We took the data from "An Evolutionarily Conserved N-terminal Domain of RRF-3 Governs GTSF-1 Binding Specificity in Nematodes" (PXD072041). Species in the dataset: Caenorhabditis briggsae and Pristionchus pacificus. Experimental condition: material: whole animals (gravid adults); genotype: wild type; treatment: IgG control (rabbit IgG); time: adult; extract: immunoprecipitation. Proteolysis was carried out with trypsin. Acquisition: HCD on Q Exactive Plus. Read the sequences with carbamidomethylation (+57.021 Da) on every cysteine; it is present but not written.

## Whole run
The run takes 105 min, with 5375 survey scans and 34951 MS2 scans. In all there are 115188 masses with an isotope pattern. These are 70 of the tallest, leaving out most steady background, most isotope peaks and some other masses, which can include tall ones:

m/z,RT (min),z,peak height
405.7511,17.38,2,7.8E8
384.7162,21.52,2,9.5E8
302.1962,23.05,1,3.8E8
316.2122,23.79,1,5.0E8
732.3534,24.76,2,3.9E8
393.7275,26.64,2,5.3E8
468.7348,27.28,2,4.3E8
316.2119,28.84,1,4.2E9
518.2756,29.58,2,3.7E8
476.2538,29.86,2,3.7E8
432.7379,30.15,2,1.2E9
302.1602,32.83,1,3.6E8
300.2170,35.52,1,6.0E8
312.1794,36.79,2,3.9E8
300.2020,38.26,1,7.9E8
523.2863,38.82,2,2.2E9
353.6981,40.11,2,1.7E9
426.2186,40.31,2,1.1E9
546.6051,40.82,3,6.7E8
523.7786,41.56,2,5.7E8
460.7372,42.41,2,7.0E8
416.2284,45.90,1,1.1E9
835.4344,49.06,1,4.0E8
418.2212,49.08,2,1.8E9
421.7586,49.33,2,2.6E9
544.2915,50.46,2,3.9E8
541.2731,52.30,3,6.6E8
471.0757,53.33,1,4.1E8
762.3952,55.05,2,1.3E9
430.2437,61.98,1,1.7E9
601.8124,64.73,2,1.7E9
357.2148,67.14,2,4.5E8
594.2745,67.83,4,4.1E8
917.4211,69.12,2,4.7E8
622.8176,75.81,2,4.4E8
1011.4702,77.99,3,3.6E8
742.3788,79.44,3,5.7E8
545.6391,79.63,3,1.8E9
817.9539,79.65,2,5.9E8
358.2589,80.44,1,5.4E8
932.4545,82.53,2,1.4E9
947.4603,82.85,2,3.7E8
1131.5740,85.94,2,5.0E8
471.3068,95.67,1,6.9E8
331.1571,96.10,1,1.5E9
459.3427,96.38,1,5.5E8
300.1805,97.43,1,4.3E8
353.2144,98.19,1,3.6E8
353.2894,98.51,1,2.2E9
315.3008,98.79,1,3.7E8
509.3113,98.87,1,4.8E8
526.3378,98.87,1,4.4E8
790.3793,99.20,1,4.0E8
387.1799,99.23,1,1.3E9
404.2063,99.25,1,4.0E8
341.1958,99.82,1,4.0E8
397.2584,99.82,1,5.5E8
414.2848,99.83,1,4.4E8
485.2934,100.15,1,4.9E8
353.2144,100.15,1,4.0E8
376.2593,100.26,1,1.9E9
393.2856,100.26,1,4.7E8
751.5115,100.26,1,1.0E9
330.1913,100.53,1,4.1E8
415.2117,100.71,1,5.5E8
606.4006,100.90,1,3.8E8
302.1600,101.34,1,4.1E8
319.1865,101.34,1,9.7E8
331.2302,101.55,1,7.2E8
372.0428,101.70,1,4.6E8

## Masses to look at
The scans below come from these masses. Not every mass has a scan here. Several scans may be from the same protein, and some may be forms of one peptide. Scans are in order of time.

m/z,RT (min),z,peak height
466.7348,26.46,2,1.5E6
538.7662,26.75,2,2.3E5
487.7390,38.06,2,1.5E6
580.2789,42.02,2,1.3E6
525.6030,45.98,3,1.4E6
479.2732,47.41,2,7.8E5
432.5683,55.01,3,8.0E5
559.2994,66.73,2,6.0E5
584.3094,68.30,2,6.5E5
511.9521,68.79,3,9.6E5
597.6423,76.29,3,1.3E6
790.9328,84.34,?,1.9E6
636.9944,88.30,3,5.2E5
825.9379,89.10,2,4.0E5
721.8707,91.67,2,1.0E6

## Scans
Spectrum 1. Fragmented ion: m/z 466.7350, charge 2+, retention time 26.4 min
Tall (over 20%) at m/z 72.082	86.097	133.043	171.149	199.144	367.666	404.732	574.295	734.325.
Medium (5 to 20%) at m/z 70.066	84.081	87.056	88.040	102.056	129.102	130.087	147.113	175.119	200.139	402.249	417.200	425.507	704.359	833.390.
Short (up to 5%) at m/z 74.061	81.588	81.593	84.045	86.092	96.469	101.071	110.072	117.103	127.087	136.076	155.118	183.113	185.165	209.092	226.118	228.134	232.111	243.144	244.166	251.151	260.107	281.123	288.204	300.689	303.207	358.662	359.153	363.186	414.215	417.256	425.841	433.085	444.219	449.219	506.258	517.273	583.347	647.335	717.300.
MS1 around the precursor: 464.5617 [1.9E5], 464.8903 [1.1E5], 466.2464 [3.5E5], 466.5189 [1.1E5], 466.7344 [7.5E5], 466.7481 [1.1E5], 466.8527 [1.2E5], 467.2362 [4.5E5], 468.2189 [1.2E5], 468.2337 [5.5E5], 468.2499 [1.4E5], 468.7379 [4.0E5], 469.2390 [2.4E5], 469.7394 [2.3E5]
Peaks accounted for: immonium V = 72.082, immonium L/I = 86.097, immonium N = 87.056, immonium D = 88.040, immonium C(cam) = 133.043, a2 = 171.149, y1 = 175.119, b2 = 199.144, internal NI-CO = 200.139, internal NI = 228.134, internal VC-CO = 232.111, internal VC = 260.107, y2 = 288.204, y6-H2O++ = 358.662, y6-NH3++ = 359.153, y6++ = 367.666, y3 = 402.249, y7++ = 417.200, y4 = 517.273, y5 = 574.295, y6-NH3 = 717.300, y6 = 734.325, y7 = 833.390
Peptide: VVCGDNIR
Confidence: 99%
Source protein: Tr-type G domain-containing protein (WBGene00102123, A0A2A6CSW6, Pristionchus pacificus)

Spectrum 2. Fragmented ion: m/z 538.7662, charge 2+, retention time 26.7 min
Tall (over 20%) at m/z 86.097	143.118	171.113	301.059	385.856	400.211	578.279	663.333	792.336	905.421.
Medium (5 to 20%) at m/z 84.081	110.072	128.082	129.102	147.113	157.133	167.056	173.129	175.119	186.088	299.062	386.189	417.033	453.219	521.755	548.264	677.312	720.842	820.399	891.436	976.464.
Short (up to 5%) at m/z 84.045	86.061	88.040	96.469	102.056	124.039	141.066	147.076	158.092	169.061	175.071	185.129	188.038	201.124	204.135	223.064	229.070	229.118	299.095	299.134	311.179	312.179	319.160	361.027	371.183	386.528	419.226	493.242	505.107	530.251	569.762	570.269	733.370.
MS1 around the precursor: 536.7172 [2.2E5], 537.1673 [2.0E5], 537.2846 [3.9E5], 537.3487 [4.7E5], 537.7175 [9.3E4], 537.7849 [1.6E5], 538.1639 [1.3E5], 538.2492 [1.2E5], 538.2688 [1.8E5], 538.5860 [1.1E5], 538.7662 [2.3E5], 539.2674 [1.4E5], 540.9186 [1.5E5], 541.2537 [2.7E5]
Peaks accounted for: immonium E-H2O = 84.045, immonium K-NH3 = 84.081, immonium L/I = 86.097, immonium D = 88.040, immonium E = 102.056, y1-H2O = 129.102, a2 = 143.118, y1 = 147.113, b2 = 171.113, y4 = 419.226, y8++ = 453.219, y5 = 548.264, y6 = 677.312, y7 = 792.336, y8 = 905.421, y9 = 976.464
Peptide: VAIDEEGQSK isolated at M+1
Confidence: 90%
Source protein: RNA binding protein (WBGene00109653, A0A2A6B4H2, Pristionchus pacificus)

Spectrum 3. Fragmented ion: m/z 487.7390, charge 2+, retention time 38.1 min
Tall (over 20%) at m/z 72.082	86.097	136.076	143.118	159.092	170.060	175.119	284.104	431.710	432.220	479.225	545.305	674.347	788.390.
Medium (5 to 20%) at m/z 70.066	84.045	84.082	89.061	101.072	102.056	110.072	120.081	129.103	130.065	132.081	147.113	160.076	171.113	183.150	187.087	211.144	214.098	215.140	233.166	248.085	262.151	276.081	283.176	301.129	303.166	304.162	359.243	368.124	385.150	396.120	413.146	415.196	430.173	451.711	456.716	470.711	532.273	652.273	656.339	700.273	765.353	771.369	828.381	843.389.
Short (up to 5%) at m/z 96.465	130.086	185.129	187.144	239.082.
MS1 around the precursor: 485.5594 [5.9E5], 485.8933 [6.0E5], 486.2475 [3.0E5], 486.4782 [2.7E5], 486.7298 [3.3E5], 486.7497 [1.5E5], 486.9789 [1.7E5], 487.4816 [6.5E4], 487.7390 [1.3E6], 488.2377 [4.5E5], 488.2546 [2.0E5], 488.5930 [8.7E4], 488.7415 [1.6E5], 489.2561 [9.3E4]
Peaks accounted for: immonium E-H2O = 84.045, immonium L/I = 86.097, immonium Q = 101.072, immonium E = 102.056, immonium W = 159.092, y1 = 175.119, b2-NH3 = 284.104, b2 = 301.129, y2 = 304.162, b3-NH3 = 413.146, y3-NH3 = 415.196, b3 = 430.173, y3 = 432.220, parent-NH3++ = 479.225, y4 = 545.305, y5-H2O = 656.339, y5 = 674.347, y6-NH3 = 771.369, y6 = 788.390
Peptide: WNEIQER
Confidence: 99%
Source protein: Tr-type G domain-containing protein (WBGene00102123, A0A2A6CSW6, Pristionchus pacificus)

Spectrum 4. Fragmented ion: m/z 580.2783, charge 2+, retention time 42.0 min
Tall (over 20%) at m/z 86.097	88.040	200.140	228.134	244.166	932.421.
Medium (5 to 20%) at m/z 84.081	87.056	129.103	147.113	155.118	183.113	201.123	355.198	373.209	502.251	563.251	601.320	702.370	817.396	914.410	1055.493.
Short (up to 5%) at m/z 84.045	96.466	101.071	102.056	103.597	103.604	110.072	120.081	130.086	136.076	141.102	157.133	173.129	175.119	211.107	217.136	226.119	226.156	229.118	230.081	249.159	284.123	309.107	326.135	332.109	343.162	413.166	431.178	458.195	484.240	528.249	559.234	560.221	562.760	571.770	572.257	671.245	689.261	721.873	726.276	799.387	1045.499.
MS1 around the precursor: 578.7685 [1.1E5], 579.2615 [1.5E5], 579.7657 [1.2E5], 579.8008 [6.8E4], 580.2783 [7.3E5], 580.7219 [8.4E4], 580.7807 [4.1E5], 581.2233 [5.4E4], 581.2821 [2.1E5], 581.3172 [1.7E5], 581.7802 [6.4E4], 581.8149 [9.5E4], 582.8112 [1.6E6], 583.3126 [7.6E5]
Peaks accounted for: immonium E-H2O = 84.045, immonium K-NH3 = 84.081, immonium L/I = 86.097, a1 = 87.056, immonium D = 88.040, immonium E = 102.056, y1-H2O = 129.103, y1-NH3 = 130.086, y1 = 147.113, internal TV-CO = 173.129, internal TV-H2O = 183.113, a2 = 200.140, internal TV = 201.123, b2-NH3 = 211.107, y2-H2O = 226.156, b2 = 228.134, internal LD = 229.118, y2 = 244.166, b3-NH3 = 326.135, internal DDT = 332.109, b3 = 343.162, y3-H2O = 355.198, y3 = 373.209, internal DDTV = 431.178, y4-H2O = 484.240, y4 = 502.251, b5 = 559.234, parent-NH3++ = 571.770, y5 = 601.320, y6 = 702.370, y7-H2O = 799.387, y7 = 817.396, y8-H2O = 914.410, y8 = 932.421, y9 = 1045.499
Peptide: NLDDTVEEPK
Confidence: 99%
Source protein: RNA binding protein (WBGene00109653, A0A2A6B4H2, Pristionchus pacificus)

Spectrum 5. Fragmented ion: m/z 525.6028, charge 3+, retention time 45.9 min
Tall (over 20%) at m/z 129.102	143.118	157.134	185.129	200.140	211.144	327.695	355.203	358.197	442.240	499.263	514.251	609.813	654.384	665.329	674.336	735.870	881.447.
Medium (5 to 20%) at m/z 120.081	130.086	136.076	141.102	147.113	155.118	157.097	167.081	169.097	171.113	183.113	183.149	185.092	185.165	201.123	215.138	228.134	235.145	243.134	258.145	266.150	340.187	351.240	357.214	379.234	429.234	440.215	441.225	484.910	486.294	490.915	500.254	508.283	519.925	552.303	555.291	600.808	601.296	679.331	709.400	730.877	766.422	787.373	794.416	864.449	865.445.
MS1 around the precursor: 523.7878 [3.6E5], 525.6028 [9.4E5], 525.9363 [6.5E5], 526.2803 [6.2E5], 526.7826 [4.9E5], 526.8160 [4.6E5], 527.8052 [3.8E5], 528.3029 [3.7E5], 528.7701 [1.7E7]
Peaks accounted for: y1-H2O = 129.102, y1-NH3 = 130.086, y1 = 147.113, a2 = 200.140, b2 = 228.134, y2-H2O = 258.145, parent-NH3+++ = 519.925, y9++ = 552.303, y10-H2O++ = 600.808, y10-NH3++ = 601.296, y10++ = 609.813, y11-H2O++ = 665.329, y11++ = 674.336, y12++ = 730.877
Peptide: NLEDDVDKEKLEK
Confidence: 90%
Source protein: RNA binding protein (WBGene00109653, A0A2A6B4H2, Pristionchus pacificus)

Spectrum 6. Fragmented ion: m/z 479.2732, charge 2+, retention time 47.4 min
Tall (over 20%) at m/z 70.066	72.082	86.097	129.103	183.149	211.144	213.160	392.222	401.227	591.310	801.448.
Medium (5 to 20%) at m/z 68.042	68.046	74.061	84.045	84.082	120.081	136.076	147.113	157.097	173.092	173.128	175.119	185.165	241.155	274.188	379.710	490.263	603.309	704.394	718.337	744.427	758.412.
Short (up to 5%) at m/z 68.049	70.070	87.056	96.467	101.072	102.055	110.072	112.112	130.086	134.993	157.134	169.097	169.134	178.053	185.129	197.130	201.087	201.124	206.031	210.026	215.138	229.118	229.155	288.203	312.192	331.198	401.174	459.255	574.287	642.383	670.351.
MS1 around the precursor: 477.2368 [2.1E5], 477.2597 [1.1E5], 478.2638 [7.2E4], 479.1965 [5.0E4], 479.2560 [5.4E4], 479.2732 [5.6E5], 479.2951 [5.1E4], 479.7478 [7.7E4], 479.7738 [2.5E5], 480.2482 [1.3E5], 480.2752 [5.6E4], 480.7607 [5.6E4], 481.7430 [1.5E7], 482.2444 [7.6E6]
Peaks accounted for: immonium P = 70.066, immonium V = 72.082, immonium T = 74.061, immonium E-H2O = 84.045, immonium L/I = 86.097, immonium E = 102.055, a2 = 129.103, b2 = 157.097, internal VP-CO = 169.134, y1 = 175.119, internal PL-CO = 183.149, internal VP = 197.130, internal EV-CO = 201.124, internal PL = 211.144, internal LT = 215.138, internal EV = 229.118, y2 = 274.188, internal PLT = 312.192, y7-H2O++ = 392.222, y7++ = 401.227, y4 = 490.263, y5-NH3 = 574.287, y5 = 591.310, y6 = 704.394, y7 = 801.448
Peptide: GVPLTSEVR
Confidence: 99%
Source protein: Nuclear pore complex protein (WBGene00115835, A0A2A6BFI5, Pristionchus pacificus)

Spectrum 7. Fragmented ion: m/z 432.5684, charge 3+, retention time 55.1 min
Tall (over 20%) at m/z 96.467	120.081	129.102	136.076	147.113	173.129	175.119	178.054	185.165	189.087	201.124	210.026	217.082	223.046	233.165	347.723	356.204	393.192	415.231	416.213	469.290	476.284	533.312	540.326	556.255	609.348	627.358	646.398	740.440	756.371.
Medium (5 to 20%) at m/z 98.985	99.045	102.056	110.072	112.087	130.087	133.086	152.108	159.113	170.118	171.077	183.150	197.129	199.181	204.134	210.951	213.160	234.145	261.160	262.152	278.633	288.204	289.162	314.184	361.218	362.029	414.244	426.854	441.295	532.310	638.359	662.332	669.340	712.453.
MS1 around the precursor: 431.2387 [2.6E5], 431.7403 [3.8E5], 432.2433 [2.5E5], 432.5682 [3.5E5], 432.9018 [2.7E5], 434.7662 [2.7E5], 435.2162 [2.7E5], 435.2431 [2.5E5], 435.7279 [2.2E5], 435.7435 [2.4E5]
Peaks accounted for: immonium R-NH3 = 112.087, immonium Y = 136.076, y1 = 175.119, y2 = 262.152, y4++ = 278.633, b6++ = 314.184, b3 = 356.204, y3 = 393.192, a4 = 441.295, b4 = 469.290, b5 = 540.326, y4 = 556.255, b6-H2O = 609.348, b6 = 627.358, y5 = 669.340, b7 = 740.440, y6 = 756.371
Peptide: RAQLASLYMSR
Confidence: 99%
Source protein: RNA binding protein (WBGene00109653, A0A2A6B4H2, Pristionchus pacificus)

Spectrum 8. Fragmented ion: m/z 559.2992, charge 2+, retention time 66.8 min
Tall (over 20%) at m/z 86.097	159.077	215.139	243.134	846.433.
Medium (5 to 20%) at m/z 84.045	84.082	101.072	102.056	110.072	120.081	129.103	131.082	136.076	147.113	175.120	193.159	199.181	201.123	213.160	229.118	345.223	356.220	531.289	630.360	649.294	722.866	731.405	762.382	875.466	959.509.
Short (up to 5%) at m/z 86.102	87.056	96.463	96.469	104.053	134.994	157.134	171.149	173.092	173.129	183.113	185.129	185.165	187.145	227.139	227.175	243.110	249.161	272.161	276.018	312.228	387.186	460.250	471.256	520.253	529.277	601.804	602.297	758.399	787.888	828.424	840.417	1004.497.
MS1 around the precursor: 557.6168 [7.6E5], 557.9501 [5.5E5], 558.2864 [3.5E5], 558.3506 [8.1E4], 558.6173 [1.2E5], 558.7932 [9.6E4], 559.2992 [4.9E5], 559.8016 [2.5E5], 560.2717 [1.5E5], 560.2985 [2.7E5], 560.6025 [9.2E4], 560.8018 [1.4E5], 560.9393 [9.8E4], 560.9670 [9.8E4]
Peaks accounted for: immonium L/I = 86.097, a2 = 131.082, internal AL-CO = 157.134, b2 = 159.077, internal TV-CO = 173.129, y1 = 175.120, internal TV-H2O = 183.113, internal AL = 185.129, internal TV = 201.123, internal LD = 229.118, b3 = 272.161, y3 = 345.223, b4 = 387.186, y4 = 460.250, y9-H2O++ = 471.256, y5 = 531.289, y6 = 630.360, y7 = 731.405, y8-H2O = 828.424, y8 = 846.433, y9 = 959.509
Peptide: SALDTVADGIR
Confidence: 99%
Source protein: Serine racemase (WBGene00097342, A0A2A6CC66, Pristionchus pacificus)

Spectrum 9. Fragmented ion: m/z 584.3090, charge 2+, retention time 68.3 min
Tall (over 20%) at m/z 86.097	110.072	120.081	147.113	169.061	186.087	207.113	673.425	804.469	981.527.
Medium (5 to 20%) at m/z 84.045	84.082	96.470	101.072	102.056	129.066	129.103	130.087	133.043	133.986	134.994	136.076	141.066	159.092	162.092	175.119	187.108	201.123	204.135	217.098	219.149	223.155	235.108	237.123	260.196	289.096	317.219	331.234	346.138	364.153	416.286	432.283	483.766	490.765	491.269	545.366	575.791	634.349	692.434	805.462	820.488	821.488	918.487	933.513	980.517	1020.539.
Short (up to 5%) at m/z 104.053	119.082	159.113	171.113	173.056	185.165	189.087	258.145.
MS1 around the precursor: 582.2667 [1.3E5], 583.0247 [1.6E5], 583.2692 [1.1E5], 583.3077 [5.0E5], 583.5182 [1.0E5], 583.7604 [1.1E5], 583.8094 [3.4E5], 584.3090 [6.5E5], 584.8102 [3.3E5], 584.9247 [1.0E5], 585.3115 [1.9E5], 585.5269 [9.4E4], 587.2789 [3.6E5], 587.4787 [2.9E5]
Peaks accounted for: immonium E-H2O = 84.045, immonium K-NH3 = 84.082, immonium L/I = 86.097, immonium E = 102.056, immonium M = 104.053, immonium F = 120.081, y1-H2O = 129.103, y1-NH3 = 130.087, y1 = 147.113, internal IG = 171.113, y2-NH3 = 187.108, internal TV = 201.123, y2 = 204.135, a2 = 207.113, b2-H2O = 217.098, b2 = 235.108, internal GTV = 258.145, y3 = 317.219, b3-H2O = 346.138, b3 = 364.153, y4 = 416.286, parent-NH3++ = 575.791, y7 = 673.425, y8 = 804.469, y9 = 933.513, y10 = 1020.539
Peptide: FSEMGTVVIGK
Confidence: 99%
Source protein: Tr-type G domain-containing protein (WBGene00102123, A0A2A6CSW6, Pristionchus pacificus)

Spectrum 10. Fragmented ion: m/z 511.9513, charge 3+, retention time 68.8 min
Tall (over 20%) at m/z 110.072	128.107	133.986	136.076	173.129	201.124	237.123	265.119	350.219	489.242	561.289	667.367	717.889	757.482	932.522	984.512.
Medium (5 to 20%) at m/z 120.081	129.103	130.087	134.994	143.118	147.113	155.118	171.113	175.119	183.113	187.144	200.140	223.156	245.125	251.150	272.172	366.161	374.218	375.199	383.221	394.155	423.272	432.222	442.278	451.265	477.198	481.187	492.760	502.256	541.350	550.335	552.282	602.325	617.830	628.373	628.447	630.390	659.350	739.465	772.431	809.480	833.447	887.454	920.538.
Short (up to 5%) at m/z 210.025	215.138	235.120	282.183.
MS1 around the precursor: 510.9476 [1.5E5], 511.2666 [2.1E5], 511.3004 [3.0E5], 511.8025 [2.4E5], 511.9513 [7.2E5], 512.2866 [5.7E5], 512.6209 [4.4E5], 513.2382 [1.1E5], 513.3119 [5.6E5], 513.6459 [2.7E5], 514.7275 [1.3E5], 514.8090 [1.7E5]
Peaks accounted for: immonium H = 110.072, internal LG-CO = 143.118, internal LG = 171.113, a2 = 173.129, y1 = 175.119, b2-H2O = 183.113, b2 = 201.124, internal LH-CO = 223.156, internal HP = 235.120, y5++ = 245.125, internal LH = 251.150, b3-H2O = 282.183, internal VLH = 350.219, y3 = 375.199, y4 = 432.222, internal TVLH = 451.265, y5 = 489.242, y10++ = 492.760, b5 = 550.335, y11-H2O++ = 552.282, y11++ = 561.289, y6 = 602.325, y12++ = 617.830, y7 = 659.350, y13++ = 667.367, y14++ = 717.889, y8 = 772.431, y9 = 887.454, b9 = 932.522, y10 = 984.512
Peptide: VTVLHPDLGIGGAER
Confidence: 99%
Source protein: Alpha-1,3/1,6-mannosyltransferase ALG2 (WBGene00117901, A0A454XX59, Pristionchus pacificus)

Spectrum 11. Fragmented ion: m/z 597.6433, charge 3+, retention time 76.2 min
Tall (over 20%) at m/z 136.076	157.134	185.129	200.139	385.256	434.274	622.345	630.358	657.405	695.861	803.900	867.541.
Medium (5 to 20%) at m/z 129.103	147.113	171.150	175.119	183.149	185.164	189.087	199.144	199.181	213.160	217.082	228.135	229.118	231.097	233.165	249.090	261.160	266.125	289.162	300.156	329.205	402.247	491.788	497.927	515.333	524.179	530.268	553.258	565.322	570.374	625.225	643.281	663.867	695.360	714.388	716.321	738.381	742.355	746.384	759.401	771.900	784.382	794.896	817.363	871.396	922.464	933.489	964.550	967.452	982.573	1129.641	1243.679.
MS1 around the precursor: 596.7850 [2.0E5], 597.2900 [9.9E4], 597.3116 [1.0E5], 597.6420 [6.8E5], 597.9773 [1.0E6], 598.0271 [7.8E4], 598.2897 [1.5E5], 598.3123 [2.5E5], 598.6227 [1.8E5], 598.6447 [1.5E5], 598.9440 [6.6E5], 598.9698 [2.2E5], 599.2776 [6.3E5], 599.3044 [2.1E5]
Peaks accounted for: a2 = 157.134, y1 = 175.119, b2 = 185.129, internal DT-CO = 189.087, internal DT = 217.082, internal LD = 229.118, internal TM[Oxidation] = 249.090, b3 = 300.156, y6++ = 329.205, y3 = 385.256, y8++ = 434.274, y9++ = 491.788, y13+++ = 497.927, internal M[Oxidation]NFD = 524.179, y10++ = 565.322, y5 = 570.374, y11++ = 622.345, y6 = 657.405, y12-CH4SO++ = 663.867, y12++ = 695.861, y13-CH4SO++ = 714.388, y13++ = 746.384, y14-CH4SO++ = 771.900, y14-H2O++ = 794.896, y14++ = 803.900, y8 = 867.541, y9-H2O = 964.550, y9 = 982.573, y10 = 1129.641, y11 = 1243.679
Peptide: ALDTM[Oxidation]NFDPLSGKPIR
Confidence: 99%
Source protein: RNA binding protein (WBGene00109653, A0A2A6B4H2, Pristionchus pacificus)

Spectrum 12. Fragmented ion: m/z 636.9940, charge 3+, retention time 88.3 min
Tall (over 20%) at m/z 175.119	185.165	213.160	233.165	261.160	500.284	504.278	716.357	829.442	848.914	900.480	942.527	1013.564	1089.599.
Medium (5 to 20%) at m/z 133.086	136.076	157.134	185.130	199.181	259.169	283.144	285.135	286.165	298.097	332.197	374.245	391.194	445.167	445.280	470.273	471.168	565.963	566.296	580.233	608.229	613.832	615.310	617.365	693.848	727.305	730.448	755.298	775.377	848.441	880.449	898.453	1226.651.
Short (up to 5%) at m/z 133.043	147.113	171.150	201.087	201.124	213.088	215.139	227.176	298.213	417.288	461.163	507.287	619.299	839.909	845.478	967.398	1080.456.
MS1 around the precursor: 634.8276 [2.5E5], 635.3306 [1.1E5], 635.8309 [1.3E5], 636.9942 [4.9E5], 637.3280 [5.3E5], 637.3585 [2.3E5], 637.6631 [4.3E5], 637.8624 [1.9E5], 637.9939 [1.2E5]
Peaks accounted for: immonium C(cam) = 133.043, immonium Y = 136.076, y1 = 175.119, a2 = 185.165, internal LL-CO = 199.181, internal PD = 213.088, b2 = 213.160, internal LT = 215.139, internal LL = 227.176, internal HF = 285.135, internal CH = 298.097, y3 = 391.194, internal CHF = 445.167, internal YCH = 461.163, internal FYC = 471.168, y4 = 504.278, internal FYCH = 608.229, y10++ = 613.832, y5 = 617.365, y11++ = 693.848, y6 = 730.448, y12++ = 775.377, y13-H2O++ = 839.909, y7 = 845.478, y13++ = 848.914, y14++ = 898.453, y8 = 942.527, y9 = 1089.599, y10 = 1226.651
Peptide: LVFYCHFPDLLLTDR
Confidence: 99%
Source protein: Alpha-1,3/1,6-mannosyltransferase ALG2 (WBGene00117901, A0A454XX59, Pristionchus pacificus)

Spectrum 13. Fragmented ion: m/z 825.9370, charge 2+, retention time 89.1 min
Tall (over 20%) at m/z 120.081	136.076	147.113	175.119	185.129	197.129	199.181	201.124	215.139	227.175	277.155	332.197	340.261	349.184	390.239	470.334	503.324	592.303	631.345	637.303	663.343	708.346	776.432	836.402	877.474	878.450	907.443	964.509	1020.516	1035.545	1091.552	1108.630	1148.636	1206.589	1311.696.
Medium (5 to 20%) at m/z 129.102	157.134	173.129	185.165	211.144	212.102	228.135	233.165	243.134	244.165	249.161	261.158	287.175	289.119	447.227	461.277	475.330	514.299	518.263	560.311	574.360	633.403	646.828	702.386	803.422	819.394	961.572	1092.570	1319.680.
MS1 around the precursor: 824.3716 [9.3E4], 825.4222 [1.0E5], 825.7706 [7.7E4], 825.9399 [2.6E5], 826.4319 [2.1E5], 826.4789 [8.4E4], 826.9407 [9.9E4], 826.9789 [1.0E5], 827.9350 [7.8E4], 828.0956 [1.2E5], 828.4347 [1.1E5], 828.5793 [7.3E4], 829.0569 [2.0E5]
Peaks accounted for: immonium F = 120.081, immonium Y = 136.076, a2 = 157.134, y1 = 175.119, b2 = 185.129, b3 = 332.197, internal AFLD = 447.227, b5 = 560.311, b6 = 631.345, y5 = 637.303, y6 = 708.346, y7 = 836.402, y8 = 907.443, y9 = 1020.516, y10 = 1091.552, y11 = 1206.589, y12 = 1319.680
Peptide: LAFLDALAQAGQNYR
Confidence: 99%
Source protein: Nuclear pore complex protein (WBGene00115835, A0A2A6BFI5, Pristionchus pacificus)

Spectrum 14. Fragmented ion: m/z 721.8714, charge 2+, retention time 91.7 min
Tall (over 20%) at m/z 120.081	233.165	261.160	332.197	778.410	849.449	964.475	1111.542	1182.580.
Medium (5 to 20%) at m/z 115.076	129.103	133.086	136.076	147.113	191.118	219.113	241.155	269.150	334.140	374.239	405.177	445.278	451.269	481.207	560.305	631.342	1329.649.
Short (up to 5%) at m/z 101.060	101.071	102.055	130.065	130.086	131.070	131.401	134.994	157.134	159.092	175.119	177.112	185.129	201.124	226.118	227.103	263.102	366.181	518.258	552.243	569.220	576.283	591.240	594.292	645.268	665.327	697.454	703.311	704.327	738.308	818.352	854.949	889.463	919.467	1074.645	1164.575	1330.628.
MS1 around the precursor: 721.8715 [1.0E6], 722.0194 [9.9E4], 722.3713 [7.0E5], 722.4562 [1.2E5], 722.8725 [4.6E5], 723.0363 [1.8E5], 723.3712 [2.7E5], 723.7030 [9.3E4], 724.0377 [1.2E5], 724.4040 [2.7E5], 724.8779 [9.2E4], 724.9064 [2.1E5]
Peaks accounted for: immonium F = 120.081, y1-H2O = 129.103, y1-NH3 = 130.086, y1 = 147.113, internal AL-CO = 157.134, internal AL = 185.129, internal FA-CO = 191.118, internal FA = 219.113, a2 = 233.165, b2 = 261.160, internal FD = 263.102, b3 = 332.197, internal AFD = 334.140, internal FAF = 366.181, y3 = 374.239, internal AFDA = 405.177, y4 = 445.278, internal FAFD = 481.207, y5 = 560.305, b5-H2O = 576.283, b5 = 594.292, y6 = 631.342, b6 = 665.327, y7 = 778.410, y8 = 849.449, y9 = 964.475, y10 = 1111.542, b11-H2O = 1164.575, b11 = 1182.580, y12 = 1329.649
Peptide: LFAFDAFADALNK
Confidence: 99%
Source protein: Alpha-1,3/1,6-mannosyltransferase ALG2 (WBGene00117901, A0A454XX59, Pristionchus pacificus)

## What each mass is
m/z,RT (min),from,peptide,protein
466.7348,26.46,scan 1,VVCGDNIR,Tr-type G domain-containing protein (A0A2A6CSW6)
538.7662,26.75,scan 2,VAIDEEGQSK isolated at M+1,RNA binding protein (A0A2A6B4H2)
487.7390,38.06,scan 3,WNEIQER,Tr-type G domain-containing protein (A0A2A6CSW6)
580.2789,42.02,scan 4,NLDDTVEEPK,RNA binding protein (A0A2A6B4H2)
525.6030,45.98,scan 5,NLEDDVDKEKLEK,RNA binding protein (A0A2A6B4H2)
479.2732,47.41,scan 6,GVPLTSEVR,Nuclear pore complex protein (A0A2A6BFI5)
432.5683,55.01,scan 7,RAQLASLYMSR,RNA binding protein (A0A2A6B4H2)
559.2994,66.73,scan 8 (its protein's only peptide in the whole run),SALDTVADGIR,Serine racemase (A0A2A6CC66) (rests on one peptide)
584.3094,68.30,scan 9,FSEMGTVVIGK,Tr-type G domain-containing protein (A0A2A6CSW6)
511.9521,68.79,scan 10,VTVLHPDLGIGGAER,"Alpha-1,3/1,6-mannosyltransferase ALG2 (A0A454XX59)"
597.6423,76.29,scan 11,ALDTM[Oxidation]NFDPLSGKPIR,RNA binding protein (A0A2A6B4H2)
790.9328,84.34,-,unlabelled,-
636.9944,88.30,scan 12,LVFYCHFPDLLLTDR,"Alpha-1,3/1,6-mannosyltransferase ALG2 (A0A454XX59)"
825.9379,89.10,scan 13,LAFLDALAQAGQNYR,Nuclear pore complex protein (A0A2A6BFI5)
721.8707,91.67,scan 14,LFAFDAFADALNK,"Alpha-1,3/1,6-mannosyltransferase ALG2 (A0A454XX59)"

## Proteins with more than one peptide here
- Scans 1, 3 and 9: 3 peptides of Tr-type G domain-containing protein (WBGene00102123, A0A2A6CSW6, Pristionchus pacificus). These scans cover residues 265-271, 345-355 and 391-398 of its 535 residues.
- Scans 2, 4, 5, 7 and 11: 5 peptides of RNA binding protein (WBGene00109653, A0A2A6B4H2, Pristionchus pacificus). These scans cover residues 80-95, 142-151, 210-222, 315-324 and 391-401 of its 566 residues.
- Scans 6 and 13: 2 peptides of Nuclear pore complex protein (WBGene00115835, A0A2A6BFI5, Pristionchus pacificus). These scans cover residues 431-445 and 526-534 of its 712 residues.
- Scans 10, 12 and 14: 3 peptides of Alpha-1,3/1,6-mannosyltransferase ALG2 (WBGene00117901, A0A454XX59, Pristionchus pacificus). These scans cover residues 3-17, 116-130 and 383-395 of its 398 residues.